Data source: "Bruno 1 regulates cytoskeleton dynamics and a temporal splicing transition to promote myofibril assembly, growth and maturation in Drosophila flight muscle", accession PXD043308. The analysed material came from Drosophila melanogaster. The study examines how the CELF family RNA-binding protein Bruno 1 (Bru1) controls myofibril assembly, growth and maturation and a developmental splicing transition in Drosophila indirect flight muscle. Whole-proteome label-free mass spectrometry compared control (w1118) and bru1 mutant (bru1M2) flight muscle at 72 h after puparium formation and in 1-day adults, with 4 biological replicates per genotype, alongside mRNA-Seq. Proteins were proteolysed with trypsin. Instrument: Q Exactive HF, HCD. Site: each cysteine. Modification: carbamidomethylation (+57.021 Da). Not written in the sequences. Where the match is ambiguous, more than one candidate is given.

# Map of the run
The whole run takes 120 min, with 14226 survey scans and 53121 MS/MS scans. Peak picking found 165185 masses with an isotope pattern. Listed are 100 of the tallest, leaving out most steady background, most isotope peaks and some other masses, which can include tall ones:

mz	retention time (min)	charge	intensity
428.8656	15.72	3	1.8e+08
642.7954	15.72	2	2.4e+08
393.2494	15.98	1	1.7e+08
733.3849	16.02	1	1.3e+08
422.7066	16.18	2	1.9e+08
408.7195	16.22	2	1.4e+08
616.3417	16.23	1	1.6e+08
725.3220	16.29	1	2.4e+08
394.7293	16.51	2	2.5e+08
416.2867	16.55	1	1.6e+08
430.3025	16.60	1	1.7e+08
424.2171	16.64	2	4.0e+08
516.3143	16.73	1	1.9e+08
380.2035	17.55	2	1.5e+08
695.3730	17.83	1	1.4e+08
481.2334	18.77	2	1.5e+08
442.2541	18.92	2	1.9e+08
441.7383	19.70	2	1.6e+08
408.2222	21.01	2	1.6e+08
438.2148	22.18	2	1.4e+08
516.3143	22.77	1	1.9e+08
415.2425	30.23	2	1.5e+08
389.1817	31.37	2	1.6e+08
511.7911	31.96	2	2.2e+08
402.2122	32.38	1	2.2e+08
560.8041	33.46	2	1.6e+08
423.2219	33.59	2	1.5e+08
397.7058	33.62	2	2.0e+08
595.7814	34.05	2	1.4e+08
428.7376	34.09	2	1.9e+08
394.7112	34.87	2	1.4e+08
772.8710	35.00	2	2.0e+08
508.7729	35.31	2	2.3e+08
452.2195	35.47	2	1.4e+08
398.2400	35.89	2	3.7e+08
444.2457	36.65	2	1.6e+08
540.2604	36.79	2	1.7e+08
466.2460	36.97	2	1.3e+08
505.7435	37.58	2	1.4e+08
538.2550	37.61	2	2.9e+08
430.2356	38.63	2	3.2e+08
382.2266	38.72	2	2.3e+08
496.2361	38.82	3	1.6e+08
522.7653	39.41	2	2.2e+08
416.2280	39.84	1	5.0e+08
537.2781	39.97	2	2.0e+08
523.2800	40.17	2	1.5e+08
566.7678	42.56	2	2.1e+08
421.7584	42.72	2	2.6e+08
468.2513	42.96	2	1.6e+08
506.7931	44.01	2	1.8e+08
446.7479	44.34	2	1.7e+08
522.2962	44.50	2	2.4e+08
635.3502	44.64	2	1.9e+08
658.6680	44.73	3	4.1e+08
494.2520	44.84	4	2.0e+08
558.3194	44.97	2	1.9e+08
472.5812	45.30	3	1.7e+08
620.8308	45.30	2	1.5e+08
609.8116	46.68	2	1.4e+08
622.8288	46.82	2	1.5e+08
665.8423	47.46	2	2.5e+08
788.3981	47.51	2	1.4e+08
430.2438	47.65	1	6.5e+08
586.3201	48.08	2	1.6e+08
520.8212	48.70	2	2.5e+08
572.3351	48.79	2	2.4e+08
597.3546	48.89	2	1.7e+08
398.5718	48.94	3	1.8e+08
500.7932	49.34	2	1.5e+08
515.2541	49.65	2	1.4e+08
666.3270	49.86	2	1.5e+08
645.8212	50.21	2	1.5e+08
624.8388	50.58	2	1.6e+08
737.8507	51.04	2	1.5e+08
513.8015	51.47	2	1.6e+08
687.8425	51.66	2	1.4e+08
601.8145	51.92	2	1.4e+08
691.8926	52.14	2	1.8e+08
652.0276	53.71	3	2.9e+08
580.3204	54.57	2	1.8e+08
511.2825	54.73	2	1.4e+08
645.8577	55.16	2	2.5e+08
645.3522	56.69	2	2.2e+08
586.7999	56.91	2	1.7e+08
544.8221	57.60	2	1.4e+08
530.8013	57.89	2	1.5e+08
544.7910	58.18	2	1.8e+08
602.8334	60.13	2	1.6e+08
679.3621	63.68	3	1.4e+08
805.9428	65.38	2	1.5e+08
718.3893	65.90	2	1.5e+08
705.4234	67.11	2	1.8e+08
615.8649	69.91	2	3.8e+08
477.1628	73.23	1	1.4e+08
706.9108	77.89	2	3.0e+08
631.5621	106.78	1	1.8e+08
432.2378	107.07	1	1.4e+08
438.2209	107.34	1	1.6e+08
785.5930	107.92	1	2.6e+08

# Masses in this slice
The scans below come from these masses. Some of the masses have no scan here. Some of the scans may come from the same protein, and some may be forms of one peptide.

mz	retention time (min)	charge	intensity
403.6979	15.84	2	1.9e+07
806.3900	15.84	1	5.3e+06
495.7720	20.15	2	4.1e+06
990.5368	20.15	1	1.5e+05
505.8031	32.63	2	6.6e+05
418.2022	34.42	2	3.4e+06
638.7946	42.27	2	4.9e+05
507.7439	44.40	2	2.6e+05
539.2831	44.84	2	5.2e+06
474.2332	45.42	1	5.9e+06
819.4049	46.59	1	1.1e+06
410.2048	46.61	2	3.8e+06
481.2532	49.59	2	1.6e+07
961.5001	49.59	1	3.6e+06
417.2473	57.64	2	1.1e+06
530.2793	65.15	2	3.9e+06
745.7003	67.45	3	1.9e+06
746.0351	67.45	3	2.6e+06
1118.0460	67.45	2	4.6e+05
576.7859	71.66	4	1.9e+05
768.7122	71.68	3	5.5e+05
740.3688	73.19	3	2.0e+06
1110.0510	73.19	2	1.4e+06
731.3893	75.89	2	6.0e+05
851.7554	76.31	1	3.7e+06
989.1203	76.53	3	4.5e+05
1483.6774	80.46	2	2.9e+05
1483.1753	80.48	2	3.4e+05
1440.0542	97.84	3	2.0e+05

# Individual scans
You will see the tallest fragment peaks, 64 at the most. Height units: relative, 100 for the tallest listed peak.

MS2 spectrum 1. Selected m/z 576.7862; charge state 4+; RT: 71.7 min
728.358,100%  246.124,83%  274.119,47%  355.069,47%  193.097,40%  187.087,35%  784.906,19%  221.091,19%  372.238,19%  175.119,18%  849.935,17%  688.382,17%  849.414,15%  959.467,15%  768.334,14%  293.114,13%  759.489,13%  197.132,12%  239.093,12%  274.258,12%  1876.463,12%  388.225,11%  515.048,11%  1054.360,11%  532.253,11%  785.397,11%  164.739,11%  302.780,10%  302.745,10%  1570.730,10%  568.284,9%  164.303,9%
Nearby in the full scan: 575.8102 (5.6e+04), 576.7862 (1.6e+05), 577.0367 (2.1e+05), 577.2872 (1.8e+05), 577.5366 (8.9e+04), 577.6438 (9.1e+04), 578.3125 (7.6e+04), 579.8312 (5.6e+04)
Marked peaks: 175.119 = y1; 193.097 = int GY-CO; 221.091 = int GY; 246.124 = a2; 274.119 = b2; 293.114 = int YE; 688.382 = y5; 728.358 = y11++; 784.906 = y12++; 785.397 = y6-H2O; 849.414 = b7; 959.467 = y15++
Best match: SWLGYELPFDRHDWIVDR (high)
Source protein: Holocytochrome c-type synthase (Cchl, Q9VD55)

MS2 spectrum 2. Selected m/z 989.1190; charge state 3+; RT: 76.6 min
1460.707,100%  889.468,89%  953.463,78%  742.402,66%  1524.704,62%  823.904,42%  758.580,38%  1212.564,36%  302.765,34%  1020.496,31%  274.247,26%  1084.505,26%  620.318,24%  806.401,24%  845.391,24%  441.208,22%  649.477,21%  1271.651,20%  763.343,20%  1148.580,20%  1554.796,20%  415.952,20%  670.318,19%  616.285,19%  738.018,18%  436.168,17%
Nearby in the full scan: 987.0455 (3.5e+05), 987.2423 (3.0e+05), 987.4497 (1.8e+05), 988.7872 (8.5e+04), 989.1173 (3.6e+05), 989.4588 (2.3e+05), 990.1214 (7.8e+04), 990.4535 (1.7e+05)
Marked peaks: 441.208 = int PSQQ; 620.318 = y5; 742.402 = y6-CH4SO; 806.401 = y6; 889.468 = y7-CH4SO; 953.463 = y7; 1084.505 = y8; 1212.564 = y9; 1460.707 = y12-CH4SO; 1524.704 = y12
Best match: VTEDGSVQFWQYPSQQMFWNAM[+15.9949]LR with an M+1 precursor (moderate); or VTEDGSVQ[+0.9840]FWQYPSQQMFWNAM[+15.9949]LR (very low); or VTEDGSVQFWQ[+0.9840]YPSQQMFWNAM[+15.9949]LR (very low)
Either deamidation, or the instrument picked a heavier isotope.
Source protein: Holocytochrome c-type synthase (Cchl, Q9VD55)

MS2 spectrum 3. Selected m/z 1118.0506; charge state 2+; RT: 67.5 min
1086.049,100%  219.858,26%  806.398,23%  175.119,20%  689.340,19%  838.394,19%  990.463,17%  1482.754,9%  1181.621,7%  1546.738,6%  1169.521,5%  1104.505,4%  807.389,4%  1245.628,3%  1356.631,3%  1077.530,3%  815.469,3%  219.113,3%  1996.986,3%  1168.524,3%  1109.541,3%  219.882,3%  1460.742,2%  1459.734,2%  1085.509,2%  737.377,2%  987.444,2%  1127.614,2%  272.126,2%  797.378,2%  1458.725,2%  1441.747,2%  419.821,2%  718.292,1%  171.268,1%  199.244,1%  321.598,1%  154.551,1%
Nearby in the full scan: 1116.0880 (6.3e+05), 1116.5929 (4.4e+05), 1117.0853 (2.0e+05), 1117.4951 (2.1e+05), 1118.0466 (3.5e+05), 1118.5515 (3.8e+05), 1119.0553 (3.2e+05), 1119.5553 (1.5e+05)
Marked peaks: 175.119 = y1; 219.113 = b2; 689.340 = y5; 806.398 = y14-CH4SO++; 815.469 = b7; 838.394 = y14++; 990.463 = y8; 1086.049 = precursor-CH4SO++; 1109.541 = precursor-NH3++; 1245.628 = b11; 1482.754 = b14-CH4SO; 1546.738 = b14; 1996.986 = b18-CH4SO
Best match: FALLDVRPAM[+15.9949]DSVDNVWDR (high)
Source protein: Holocytochrome c-type synthase (Cchl, Q9VD55)

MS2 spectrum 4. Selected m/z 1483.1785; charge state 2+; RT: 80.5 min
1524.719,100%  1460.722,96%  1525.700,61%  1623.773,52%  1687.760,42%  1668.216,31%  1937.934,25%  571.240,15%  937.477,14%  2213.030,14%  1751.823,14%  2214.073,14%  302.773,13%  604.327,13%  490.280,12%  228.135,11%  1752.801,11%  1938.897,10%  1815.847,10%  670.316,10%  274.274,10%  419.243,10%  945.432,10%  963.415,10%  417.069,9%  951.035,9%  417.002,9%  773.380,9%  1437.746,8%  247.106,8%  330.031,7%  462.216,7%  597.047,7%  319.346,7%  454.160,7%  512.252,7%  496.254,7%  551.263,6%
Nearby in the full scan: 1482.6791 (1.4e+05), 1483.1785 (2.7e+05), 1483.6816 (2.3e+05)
Marked peaks: 419.243 = y3; 462.216 = int QFW; 490.280 = y4; 571.240 = b6-H2O; 604.327 = y5; 670.316 = b7-H2O; 773.380 = y6-NH3; 937.477 = y7; 945.432 = b9-H2O; 1460.722 = y12-CH4SO; 1524.719 = y12; 1623.773 = y13-CH4SO; 1687.760 = y13; 1752.801 = b15; 1815.847 = y14; 1937.934 = y15-CH4SO
Best match: VTEDGSVQFWQYPSQQM[+15.9949]FWNAMLR with an M+1 precursor (high)
Source protein: Holocytochrome c-type synthase (Cchl, Q9VD55)

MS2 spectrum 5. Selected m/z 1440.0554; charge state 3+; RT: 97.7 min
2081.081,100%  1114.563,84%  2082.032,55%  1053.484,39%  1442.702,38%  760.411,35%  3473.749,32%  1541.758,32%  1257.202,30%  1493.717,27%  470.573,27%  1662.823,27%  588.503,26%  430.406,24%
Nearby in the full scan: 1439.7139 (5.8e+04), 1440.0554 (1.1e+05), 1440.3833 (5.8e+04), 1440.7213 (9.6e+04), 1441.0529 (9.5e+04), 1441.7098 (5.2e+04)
Marked peaks: 1053.484 = b18-NH3++; 1114.563 = y9; 1442.702 = y12; 1541.758 = y13; 1662.823 = b14; 2081.081 = y18
Best match: FLGPEIFFHPEFSNPDFTIPLSEIVDNVIQNCPIDVR with an M+2 precursor (low)
Source protein: Actin-related protein 3 (Arp3, P32392), if the peptide is right

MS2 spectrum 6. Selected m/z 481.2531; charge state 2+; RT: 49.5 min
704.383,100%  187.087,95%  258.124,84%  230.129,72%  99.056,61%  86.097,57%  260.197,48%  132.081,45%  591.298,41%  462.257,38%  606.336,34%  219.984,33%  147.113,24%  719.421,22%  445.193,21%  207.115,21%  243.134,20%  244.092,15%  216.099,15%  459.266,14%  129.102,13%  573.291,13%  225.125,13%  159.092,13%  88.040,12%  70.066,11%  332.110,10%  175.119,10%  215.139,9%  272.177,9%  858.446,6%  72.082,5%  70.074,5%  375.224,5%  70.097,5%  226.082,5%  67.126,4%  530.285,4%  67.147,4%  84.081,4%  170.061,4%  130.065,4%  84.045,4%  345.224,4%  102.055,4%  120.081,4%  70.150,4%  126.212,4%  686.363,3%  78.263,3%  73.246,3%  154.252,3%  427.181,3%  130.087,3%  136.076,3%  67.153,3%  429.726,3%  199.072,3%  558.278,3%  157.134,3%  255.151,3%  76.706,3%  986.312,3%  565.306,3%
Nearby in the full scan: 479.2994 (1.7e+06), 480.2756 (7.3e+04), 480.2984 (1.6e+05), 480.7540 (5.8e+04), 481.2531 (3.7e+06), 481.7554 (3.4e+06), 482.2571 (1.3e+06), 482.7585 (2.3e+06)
Marked peaks: 84.045 = immonium E-H2O; 84.081 = immonium K-NH3; 86.097 = immonium L/I; 88.040 = immonium D; 102.055 = immonium E; 129.102 = y1-H2O; 130.087 = y1-NH3; 147.113 = y1; 159.092 = immonium W; 215.139 = int IE-CO; 225.125 = int IE-H2O; 230.129 = a2; 243.134 = int IE; 258.124 = b2; 260.197 = y2; 332.110 = int ESD; 375.224 = y3; 445.193 = int IESD; 462.257 = y4; 573.291 = y5-H2O; 591.298 = y5; 704.383 = y6
Best match: AWIESDLK (very high)
Source protein: a variant or close relative of Large ribosomal subunit protein eL14 (RpL14, P55841)

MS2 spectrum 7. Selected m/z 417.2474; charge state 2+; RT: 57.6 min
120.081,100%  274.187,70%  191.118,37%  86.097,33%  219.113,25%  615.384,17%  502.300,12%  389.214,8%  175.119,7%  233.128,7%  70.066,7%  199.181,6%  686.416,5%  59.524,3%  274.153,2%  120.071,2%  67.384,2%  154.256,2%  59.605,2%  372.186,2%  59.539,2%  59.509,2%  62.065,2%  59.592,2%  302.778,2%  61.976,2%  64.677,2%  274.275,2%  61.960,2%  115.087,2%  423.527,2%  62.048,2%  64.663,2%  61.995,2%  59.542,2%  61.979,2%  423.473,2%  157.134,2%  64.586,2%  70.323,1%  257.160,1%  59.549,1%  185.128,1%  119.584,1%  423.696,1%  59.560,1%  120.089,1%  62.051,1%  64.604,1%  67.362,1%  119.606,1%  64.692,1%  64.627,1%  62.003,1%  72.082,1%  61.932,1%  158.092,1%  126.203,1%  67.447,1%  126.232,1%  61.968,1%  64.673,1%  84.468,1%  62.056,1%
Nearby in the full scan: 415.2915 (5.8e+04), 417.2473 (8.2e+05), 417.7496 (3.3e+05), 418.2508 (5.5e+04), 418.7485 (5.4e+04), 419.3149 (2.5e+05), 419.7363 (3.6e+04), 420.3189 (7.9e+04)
Marked peaks: 72.082 = immonium V; 86.097 = immonium L/I; 120.081 = immonium F; 157.134 = int AL-CO; 158.092 = y1-NH3; 175.119 = y1; 185.128 = int AL; 191.118 = a2; 219.113 = b2; 257.160 = y2-NH3; 274.187 = y2; 372.186 = y3-NH3; 389.214 = y3; 502.300 = y4; 615.384 = y5; 686.416 = y6
Best match: FALLDVR (very high)
Source protein: Holocytochrome c-type synthase (Cchl, Q9VD55)

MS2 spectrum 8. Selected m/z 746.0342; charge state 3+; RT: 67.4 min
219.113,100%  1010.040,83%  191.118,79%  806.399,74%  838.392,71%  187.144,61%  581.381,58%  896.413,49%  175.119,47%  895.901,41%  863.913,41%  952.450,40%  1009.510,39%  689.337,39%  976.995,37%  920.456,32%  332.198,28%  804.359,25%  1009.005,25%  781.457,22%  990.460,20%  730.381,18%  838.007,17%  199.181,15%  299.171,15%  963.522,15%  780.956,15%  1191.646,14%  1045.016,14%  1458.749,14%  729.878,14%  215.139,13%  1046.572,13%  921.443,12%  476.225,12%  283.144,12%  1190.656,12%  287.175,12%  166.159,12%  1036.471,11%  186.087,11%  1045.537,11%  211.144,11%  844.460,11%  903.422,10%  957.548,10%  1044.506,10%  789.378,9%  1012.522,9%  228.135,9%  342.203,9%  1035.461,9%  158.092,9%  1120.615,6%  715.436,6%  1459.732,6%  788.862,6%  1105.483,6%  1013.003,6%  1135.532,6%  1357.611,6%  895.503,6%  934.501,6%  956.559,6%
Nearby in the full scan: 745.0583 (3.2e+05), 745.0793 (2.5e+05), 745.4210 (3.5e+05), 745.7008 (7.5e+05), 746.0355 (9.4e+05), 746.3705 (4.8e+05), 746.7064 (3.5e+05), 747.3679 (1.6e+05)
Marked peaks: 158.092 = y1-NH3; 175.119 = y1; 191.118 = a2; 219.113 = b2; 332.198 = b3; 342.203 = int LLD; 476.225 = y3; 689.337 = y5; 788.862 = y13++; 804.359 = y6; 806.399 = y14-CH4SO++; 838.392 = y14++; 863.913 = y15-CH4SO++; 895.503 = b8-NH3; 895.901 = y15++; 903.422 = y7; 920.456 = y16-CH4SO++; 952.450 = y16++; 976.995 = y17-CH4SO++; 990.460 = y8; 1009.005 = y17++; 1009.510 = y17++ isotope; 1044.506 = y18++; 1045.016 = y18++ isotope; 1105.483 = y9
Best match: FALLDVRPAM[+15.9949]DSVDNVWDR with an M+1 precursor (very high)
Source protein: Holocytochrome c-type synthase (Cchl, Q9VD55)

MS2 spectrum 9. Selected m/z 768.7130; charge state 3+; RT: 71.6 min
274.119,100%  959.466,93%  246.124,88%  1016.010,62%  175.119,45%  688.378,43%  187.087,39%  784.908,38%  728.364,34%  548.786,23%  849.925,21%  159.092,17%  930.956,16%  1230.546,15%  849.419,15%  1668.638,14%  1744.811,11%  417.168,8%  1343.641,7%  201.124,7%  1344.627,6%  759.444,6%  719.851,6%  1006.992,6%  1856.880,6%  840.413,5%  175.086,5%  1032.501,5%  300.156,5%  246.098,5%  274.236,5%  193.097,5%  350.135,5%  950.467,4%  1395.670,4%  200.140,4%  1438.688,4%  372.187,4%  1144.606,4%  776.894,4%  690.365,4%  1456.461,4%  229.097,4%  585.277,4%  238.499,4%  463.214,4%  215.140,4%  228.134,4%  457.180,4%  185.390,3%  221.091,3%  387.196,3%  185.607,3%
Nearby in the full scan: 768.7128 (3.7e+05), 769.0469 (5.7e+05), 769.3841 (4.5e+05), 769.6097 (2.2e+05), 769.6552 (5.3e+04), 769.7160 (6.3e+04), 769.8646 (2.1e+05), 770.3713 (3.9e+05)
The same neutral mass as scan 1, at another charge and at about the same time. Recurring here: scan 1's b2, b7, y1, y5, y11++, y12++ and y15++.
Marked peaks: 159.092 = immonium W; 175.119 = y1; 193.097 = int GY-CO; 221.091 = int GY; 246.124 = a2; 274.119 = b2; 350.135 = int GYE; 372.187 = y3-NH3; 548.786 = y8++; 688.378 = y5; 719.851 = y11-NH3++; 728.364 = y11++; 784.908 = y12++; 840.413 = y13-H2O++; 849.419 = b7; 930.956 = y14++; 950.467 = y15-H2O++; 959.466 = y15++; 1016.010 = y16++; 1438.688 = y11-NH3
Best match: SWLGYELPFDRHDWIVDR (high)
Source protein: Holocytochrome c-type synthase (Cchl, Q9VD55)

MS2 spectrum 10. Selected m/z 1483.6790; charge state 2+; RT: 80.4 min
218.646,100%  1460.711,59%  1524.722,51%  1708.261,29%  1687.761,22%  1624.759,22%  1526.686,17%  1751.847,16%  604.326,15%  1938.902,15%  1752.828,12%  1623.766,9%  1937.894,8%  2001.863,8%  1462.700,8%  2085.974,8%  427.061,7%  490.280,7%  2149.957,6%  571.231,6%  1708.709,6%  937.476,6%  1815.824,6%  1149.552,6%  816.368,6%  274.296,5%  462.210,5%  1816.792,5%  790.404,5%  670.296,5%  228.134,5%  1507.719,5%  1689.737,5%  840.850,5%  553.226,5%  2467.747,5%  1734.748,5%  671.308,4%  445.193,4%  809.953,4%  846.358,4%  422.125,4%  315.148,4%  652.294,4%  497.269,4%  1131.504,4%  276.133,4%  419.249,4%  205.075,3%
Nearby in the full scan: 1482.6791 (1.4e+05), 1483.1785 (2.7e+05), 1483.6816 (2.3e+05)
Marked peaks: 419.249 = y3; 445.193 = b4; 462.210 = int QFW; 490.280 = y4; 571.231 = b6-H2O; 604.326 = y5; 670.296 = b7-H2O; 790.404 = y6; 816.368 = b8; 937.476 = y7; 1131.504 = b10-H2O; 1460.711 = y12-CH4SO; 1524.722 = y12; 1623.766 = y13-CH4SO; 1624.759 = b14; 1687.761 = y13; 1734.748 = b15-H2O; 1815.824 = y14
Best match: VTEDGSVQFWQYPSQQM[+15.9949]FWNAMLR with an M+2 precursor (high)
Source protein: Holocytochrome c-type synthase (Cchl, Q9VD55)

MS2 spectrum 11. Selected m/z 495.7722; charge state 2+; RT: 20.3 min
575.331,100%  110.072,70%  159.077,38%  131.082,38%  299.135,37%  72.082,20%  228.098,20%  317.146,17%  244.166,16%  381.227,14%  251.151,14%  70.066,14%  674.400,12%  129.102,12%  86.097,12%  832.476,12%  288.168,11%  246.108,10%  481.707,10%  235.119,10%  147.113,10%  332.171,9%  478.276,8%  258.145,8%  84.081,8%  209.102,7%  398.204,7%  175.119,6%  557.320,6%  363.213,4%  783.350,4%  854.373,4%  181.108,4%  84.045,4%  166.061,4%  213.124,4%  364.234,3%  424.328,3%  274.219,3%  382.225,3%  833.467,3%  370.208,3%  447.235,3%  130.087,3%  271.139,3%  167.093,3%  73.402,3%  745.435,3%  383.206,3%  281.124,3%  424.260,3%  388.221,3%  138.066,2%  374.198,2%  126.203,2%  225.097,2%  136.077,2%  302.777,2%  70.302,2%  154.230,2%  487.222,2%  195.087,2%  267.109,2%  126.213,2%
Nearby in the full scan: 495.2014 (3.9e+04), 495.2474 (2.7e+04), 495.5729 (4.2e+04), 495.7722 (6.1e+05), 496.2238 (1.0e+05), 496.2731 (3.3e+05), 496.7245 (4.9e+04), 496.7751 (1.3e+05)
Marked peaks: 70.066 = immonium P; 72.082 = immonium V; 84.081 = immonium K-NH3; 110.072 = immonium H; 129.102 = y1-H2O; 130.087 = y1-NH3; 131.082 = a2; 147.113 = y1; 159.077 = b2; 228.098 = b3-H2O; 235.119 = int PH; 244.166 = y2; 246.108 = b3; 258.145 = int SAV; 288.168 = y5++; 299.135 = b4-H2O; 317.146 = b4; 332.171 = int PPH; 363.213 = y3-H2O; 374.198 = b8++; 381.227 = y3; 398.204 = b5-H2O; 478.276 = y4; 575.331 = y5; 674.400 = y6; 745.435 = y7; 832.476 = y8
Best match: SASAVPPHPK (very high)
Source protein: Holocytochrome c-type synthase (Cchl, Q9VD55)

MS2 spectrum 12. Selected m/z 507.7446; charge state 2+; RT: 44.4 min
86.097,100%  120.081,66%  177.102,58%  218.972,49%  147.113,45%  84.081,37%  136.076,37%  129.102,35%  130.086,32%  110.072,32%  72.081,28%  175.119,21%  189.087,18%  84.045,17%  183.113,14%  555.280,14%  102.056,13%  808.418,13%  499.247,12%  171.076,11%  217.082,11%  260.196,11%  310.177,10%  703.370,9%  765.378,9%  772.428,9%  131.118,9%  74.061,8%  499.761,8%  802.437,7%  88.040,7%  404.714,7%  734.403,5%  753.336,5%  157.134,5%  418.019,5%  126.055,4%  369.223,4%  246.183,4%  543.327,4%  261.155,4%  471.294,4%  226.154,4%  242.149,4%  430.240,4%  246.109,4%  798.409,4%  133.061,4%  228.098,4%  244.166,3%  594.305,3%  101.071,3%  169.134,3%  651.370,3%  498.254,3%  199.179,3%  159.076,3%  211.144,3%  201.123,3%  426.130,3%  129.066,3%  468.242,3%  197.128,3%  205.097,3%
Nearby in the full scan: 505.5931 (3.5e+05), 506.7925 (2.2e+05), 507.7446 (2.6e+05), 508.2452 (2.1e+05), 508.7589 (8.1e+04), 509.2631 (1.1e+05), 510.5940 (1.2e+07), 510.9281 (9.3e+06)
Marked peaks: 84.045 = immonium E-H2O; 84.081 = immonium K-NH3; 86.097 = immonium L/I; 88.040 = immonium D; 102.056 = immonium E; 129.102 = y1-H2O; 130.086 = y1-NH3; 136.076 = immonium Y; 147.113 = y1; 189.087 = a2; 217.082 = b2; 260.196 = y2; 426.130 = int M[+15.9949]DY; 651.370 = y5; 798.409 = y6
Best match: SEM[+15.9949]DYLLK (high)
Source protein: RE74585p (Dmel\CG9775, Q9VN39)

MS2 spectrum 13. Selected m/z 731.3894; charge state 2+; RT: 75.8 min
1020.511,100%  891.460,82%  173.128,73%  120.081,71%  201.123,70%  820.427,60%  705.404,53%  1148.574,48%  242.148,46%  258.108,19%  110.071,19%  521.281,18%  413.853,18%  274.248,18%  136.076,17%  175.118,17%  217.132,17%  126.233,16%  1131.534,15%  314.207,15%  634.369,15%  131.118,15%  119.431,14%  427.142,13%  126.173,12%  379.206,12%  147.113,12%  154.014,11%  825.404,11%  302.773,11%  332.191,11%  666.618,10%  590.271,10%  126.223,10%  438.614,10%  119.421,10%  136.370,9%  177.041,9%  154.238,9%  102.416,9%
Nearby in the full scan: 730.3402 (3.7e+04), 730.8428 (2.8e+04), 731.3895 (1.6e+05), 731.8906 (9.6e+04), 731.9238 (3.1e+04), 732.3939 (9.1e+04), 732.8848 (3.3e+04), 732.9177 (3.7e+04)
Marked peaks: 120.081 = immonium F; 173.128 = a2; 175.118 = y1; 201.123 = b2; 242.148 = int LQ; 258.108 = int QE; 314.207 = b3; 379.206 = y3; 521.281 = y5; 634.369 = y6; 705.404 = y7; 820.427 = y8; 891.460 = y9; 1020.511 = y10; 1131.534 = y11-NH3; 1148.574 = y11
Best match: SLLQEADALAAGFR (very high)
Source protein: Medium-chain acyl-CoA ligase ACSF2, mitochondrial (Acsf2, Q9VMR6)

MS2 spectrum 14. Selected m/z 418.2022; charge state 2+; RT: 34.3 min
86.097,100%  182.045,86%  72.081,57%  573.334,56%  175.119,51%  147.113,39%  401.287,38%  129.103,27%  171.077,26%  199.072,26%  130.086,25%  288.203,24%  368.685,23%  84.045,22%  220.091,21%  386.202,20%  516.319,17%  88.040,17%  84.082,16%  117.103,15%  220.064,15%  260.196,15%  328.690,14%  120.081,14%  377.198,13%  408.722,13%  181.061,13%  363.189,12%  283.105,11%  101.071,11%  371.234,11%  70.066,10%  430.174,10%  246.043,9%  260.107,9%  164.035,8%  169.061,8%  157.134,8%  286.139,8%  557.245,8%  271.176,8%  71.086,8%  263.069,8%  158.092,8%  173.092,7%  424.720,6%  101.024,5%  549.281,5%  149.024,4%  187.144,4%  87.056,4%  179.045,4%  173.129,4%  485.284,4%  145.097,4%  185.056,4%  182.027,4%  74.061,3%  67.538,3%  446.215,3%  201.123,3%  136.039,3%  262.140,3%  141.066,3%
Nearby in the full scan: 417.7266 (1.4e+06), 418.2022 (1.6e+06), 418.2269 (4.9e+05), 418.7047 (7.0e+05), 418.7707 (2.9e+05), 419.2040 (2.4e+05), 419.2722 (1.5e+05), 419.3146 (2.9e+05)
Marked peaks: 86.097 = immonium L/I; 88.040 = a1; 158.092 = y1-NH3; 175.119 = y1; 199.072 = b2-CH4SO; 263.069 = b2; 271.176 = y2-NH3; 286.139 = int GDI; 288.203 = y2; 386.202 = precursor-CH4SO++; 401.287 = y3; 516.319 = y4; 573.334 = y5
Best match: DM[+15.9949]GDIIR (very high)
Source protein: Holocytochrome c-type synthase (Cchl, Q9VD55)

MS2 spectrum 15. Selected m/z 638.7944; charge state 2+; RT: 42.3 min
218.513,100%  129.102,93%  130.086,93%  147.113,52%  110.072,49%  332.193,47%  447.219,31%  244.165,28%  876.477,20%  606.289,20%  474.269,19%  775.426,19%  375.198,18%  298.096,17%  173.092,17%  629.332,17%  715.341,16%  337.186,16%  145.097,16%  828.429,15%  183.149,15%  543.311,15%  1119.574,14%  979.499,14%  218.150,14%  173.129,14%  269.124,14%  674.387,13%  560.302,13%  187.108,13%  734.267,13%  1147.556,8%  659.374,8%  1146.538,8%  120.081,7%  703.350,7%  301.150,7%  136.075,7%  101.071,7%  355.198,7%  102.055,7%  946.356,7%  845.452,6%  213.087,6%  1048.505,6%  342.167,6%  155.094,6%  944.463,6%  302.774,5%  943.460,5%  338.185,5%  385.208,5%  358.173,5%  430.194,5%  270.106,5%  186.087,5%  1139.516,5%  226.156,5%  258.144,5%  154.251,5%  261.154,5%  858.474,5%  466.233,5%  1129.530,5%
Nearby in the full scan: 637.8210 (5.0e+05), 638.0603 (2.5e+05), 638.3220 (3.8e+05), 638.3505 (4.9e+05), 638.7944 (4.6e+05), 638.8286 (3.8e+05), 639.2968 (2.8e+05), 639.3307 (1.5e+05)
Marked peaks: 110.072 = immonium H; 129.102 = y1-H2O; 130.086 = y1-NH3; 136.075 = immonium Y; 147.113 = y1; 218.150 = y2; 270.106 = a2; 298.096 = b2; 543.311 = y5; 703.350 = y6; 734.267 = b5; 946.356 = b7; 979.499 = y8; 1139.516 = y9
Best match: HCYICPDIAK (very high)
Source protein: Actin-related protein 3 (Arp3, P32392)

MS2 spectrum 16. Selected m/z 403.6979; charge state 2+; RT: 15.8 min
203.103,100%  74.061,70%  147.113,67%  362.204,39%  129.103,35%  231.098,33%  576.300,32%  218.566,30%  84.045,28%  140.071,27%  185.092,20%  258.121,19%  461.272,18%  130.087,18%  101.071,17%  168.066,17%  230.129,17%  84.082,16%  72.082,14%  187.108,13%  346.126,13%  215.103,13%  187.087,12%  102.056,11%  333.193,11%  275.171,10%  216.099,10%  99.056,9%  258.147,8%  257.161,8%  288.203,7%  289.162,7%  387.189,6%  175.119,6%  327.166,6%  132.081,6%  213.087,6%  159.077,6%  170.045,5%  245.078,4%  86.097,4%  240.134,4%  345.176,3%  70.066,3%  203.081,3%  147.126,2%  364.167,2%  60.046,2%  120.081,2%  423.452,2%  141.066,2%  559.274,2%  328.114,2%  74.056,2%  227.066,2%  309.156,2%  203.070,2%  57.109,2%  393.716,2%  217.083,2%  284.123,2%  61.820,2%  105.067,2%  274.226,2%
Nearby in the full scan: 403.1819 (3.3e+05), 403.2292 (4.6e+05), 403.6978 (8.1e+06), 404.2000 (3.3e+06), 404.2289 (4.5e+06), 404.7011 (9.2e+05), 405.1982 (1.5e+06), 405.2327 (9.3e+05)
Marked peaks: 60.046 = immonium S; 72.082 = immonium V; 74.061 = a1; 84.045 = immonium E-H2O; 84.082 = immonium K-NH3; 101.071 = immonium Q; 102.056 = immonium E; 129.103 = y1-H2O; 130.087 = y1-NH3; 147.113 = y1; 187.108 = int VS; 203.103 = a2; 213.087 = b2-H2O; 215.103 = int DV; 216.099 = int SQ; 217.083 = int ED-CO; 227.066 = int ED-H2O; 231.098 = b2; 245.078 = int ED; 257.161 = y2-H2O; 258.147 = y2-NH3; 275.171 = y2; 328.114 = b3-H2O; 345.176 = y3-NH3; 346.126 = b3; 362.204 = y3; 461.272 = y4; 559.274 = y5-NH3; 576.300 = y5
Best match: TEDVSQK (very high)
Source protein: Holocytochrome c-type synthase (Cchl, Q9VD55)

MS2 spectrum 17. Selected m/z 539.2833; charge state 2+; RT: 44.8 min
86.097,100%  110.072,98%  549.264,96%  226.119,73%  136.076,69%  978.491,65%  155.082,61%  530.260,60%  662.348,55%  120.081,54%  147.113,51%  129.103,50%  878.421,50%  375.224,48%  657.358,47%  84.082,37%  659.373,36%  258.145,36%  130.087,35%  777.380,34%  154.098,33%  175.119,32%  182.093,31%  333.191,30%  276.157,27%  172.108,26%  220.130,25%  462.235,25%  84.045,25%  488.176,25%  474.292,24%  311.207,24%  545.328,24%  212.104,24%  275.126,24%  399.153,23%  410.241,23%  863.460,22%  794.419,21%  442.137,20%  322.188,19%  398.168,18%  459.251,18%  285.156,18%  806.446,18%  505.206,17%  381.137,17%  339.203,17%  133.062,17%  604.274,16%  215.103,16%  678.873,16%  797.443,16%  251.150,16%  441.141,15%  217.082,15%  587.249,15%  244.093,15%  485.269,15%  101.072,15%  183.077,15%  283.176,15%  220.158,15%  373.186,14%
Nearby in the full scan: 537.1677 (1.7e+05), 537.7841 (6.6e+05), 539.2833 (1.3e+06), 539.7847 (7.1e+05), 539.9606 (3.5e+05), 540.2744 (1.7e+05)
Marked peaks: nothing assigned
Best match: none found

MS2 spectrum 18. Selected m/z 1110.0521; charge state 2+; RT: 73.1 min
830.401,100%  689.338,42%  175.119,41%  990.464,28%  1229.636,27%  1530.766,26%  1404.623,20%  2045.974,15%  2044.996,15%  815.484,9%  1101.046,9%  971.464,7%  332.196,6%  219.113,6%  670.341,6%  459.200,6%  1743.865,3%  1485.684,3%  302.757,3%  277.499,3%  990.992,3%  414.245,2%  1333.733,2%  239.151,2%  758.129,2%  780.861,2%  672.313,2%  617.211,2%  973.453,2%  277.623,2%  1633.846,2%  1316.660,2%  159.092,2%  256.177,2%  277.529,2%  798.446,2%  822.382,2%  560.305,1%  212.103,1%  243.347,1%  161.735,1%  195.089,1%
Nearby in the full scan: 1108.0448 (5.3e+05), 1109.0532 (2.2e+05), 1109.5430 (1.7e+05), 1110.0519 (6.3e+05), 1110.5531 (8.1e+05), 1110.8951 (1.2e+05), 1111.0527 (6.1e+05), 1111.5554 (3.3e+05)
Against scan 3, this peptide measures about 16.00 Da lighter. Recurring here: that scan's b2, b7, y1, y5 and y8. Moved by the same mass, divided by the ion's charge: that scan's b11 to 1229.636, b14 to 1530.766, y14++ to 830.401.
Marked peaks: 159.092 = immonium W; 175.119 = y1; 219.113 = b2; 256.177 = int VR; 332.196 = b3; 459.200 = y3-NH3; 560.305 = b5; 672.313 = y5-NH3; 689.338 = y5; 780.861 = y13++; 798.446 = b7-NH3; 815.484 = b7; 830.401 = y14++; 990.464 = y8; 1101.046 = precursor-H2O++; 1229.636 = b11; 1316.660 = b12; 1404.623 = y12; 1530.766 = b14; 1743.865 = b16; 2044.996 = b18
Best match: FALLDVRPAMDSVDNVWDR (very high)
Source protein: Holocytochrome c-type synthase (Cchl, Q9VD55)

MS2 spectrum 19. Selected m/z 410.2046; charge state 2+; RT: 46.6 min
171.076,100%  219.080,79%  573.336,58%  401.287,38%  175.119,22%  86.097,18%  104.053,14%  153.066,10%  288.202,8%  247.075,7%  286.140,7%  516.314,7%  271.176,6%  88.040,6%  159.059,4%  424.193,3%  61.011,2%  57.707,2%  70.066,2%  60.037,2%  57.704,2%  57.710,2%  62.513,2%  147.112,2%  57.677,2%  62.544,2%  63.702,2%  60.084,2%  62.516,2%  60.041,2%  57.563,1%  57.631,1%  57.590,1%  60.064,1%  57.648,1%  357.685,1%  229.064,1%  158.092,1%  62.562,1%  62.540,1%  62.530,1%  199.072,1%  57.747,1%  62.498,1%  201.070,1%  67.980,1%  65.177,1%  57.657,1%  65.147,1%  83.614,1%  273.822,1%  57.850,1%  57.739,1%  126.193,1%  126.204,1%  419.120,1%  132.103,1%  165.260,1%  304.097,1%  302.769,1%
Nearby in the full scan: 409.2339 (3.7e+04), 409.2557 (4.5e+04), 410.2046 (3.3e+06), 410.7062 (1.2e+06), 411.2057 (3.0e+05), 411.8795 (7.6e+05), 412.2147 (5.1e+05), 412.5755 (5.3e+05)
Against scan 14, this peptide measures about 16.00 Da lighter. The peaks in common include scan 14's y1, y2, y3, y4 and y5. Shifted by that mass: scan 14's b2 to 247.075.
Marked peaks: 86.097 = immonium L/I; 88.040 = a1; 104.053 = immonium M; 158.092 = y1-NH3; 175.119 = y1; 219.080 = a2; 229.064 = b2-H2O; 247.075 = b2; 271.176 = y2-NH3; 286.140 = int GDI; 288.202 = y2; 304.097 = b3; 401.287 = y3; 419.120 = b4; 516.314 = y4; 573.336 = y5
Best match: DMGDIIR (very high)
Source protein: Holocytochrome c-type synthase (Cchl, Q9VD55)

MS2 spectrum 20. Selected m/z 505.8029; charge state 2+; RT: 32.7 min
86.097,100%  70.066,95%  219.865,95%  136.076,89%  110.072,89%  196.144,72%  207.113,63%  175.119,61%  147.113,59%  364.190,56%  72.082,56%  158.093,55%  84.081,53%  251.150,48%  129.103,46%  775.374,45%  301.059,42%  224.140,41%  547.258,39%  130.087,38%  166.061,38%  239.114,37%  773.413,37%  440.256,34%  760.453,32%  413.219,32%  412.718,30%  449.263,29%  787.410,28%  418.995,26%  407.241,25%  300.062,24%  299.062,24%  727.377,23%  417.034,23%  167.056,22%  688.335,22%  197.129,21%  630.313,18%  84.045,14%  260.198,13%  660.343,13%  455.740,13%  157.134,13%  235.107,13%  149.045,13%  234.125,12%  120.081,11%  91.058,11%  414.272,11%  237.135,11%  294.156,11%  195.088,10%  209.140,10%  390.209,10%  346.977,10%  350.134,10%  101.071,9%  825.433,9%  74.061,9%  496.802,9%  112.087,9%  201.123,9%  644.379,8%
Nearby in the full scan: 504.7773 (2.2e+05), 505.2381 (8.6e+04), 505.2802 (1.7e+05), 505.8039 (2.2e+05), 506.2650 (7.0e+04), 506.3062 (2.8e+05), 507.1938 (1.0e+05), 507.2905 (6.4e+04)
Marked peaks: 72.082 = immonium V; 74.061 = immonium T; 84.045 = immonium Q-NH3; 84.081 = immonium K-NH3; 86.097 = immonium L/I; 101.071 = immonium Q; 110.072 = immonium H; 129.103 = y1-H2O; 130.087 = y1-NH3; 147.113 = y1; 251.150 = b2; 260.198 = y2; 414.272 = y4-H2O; 440.256 = y8-H2O++; 449.263 = y8++; 496.802 = precursor-H2O++; 760.453 = y7
Best match: LHTVQTALK (high)
Source protein: RE74585p (Dmel\CG9775, Q9VN39)

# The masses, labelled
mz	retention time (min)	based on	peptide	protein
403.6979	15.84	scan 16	TEDVSQK	Cchl
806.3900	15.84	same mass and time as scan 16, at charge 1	TEDVSQK	Cchl
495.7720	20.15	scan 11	SASAVPPHPK	Cchl
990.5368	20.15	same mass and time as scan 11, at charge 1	SASAVPPHPK	Cchl
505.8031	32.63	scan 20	LHTVQTALK	RE74585p (Q9VN39)
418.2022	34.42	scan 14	DM[+15.9949]GDIIR	Cchl
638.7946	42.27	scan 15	HCYICPDIAK	Arp3
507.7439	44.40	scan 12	SEM[+15.9949]DYLLK	RE74585p (Q9VN39)
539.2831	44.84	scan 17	no label	-
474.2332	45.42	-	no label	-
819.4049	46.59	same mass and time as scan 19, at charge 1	DMGDIIR	Cchl
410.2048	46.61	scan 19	DMGDIIR	Cchl
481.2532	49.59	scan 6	AWIESDLK	a variant or close relative of RpL14
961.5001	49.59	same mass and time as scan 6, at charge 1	AWIESDLK	a variant or close relative of RpL14
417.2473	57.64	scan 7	FALLDVR	Cchl
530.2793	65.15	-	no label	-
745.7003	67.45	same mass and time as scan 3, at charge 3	FALLDVRPAM[+15.9949]DSVDNVWDR	Cchl
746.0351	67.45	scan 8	FALLDVRPAM[+15.9949]DSVDNVWDR with an M+1 precursor	Cchl
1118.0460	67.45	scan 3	FALLDVRPAM[+15.9949]DSVDNVWDR	Cchl
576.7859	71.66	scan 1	SWLGYELPFDRHDWIVDR	Cchl
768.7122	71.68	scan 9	SWLGYELPFDRHDWIVDR	Cchl
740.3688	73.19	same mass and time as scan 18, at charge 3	FALLDVRPAMDSVDNVWDR	Cchl
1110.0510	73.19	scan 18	FALLDVRPAMDSVDNVWDR	Cchl
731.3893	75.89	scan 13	SLLQEADALAAGFR	Acsf2
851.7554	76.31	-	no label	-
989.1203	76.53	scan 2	VTEDGSVQFWQYPSQQMFWNAM[+15.9949]LR with an M+1 precursor (uncertain)	Cchl
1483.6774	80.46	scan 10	VTEDGSVQFWQYPSQQM[+15.9949]FWNAMLR with an M+2 precursor	Cchl
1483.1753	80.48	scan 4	VTEDGSVQFWQYPSQQM[+15.9949]FWNAMLR with an M+1 precursor	Cchl
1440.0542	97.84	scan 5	FLGPEIFFHPEFSNPDFTIPLSEIVDNVIQNCPIDVR with an M+2 precursor (uncertain)	Arp3, if the peptide is right

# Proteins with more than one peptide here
- Scans 1, 2, 3, 4, 7, 8, 9, 10, 11, 14, 16, 18 and 19: 7 peptides of Holocytochrome c-type synthase (Cchl, Q9VD55). These scans cover residues 46-55, 104-127, 134-147, 194-211 and 234-252 of its 281 residues.
- Scans 12 and 20: 2 peptides of RE74585p (Dmel\CG9775, Q9VN39). These scans cover residues 59-67 and 414-421 of its 421 residues.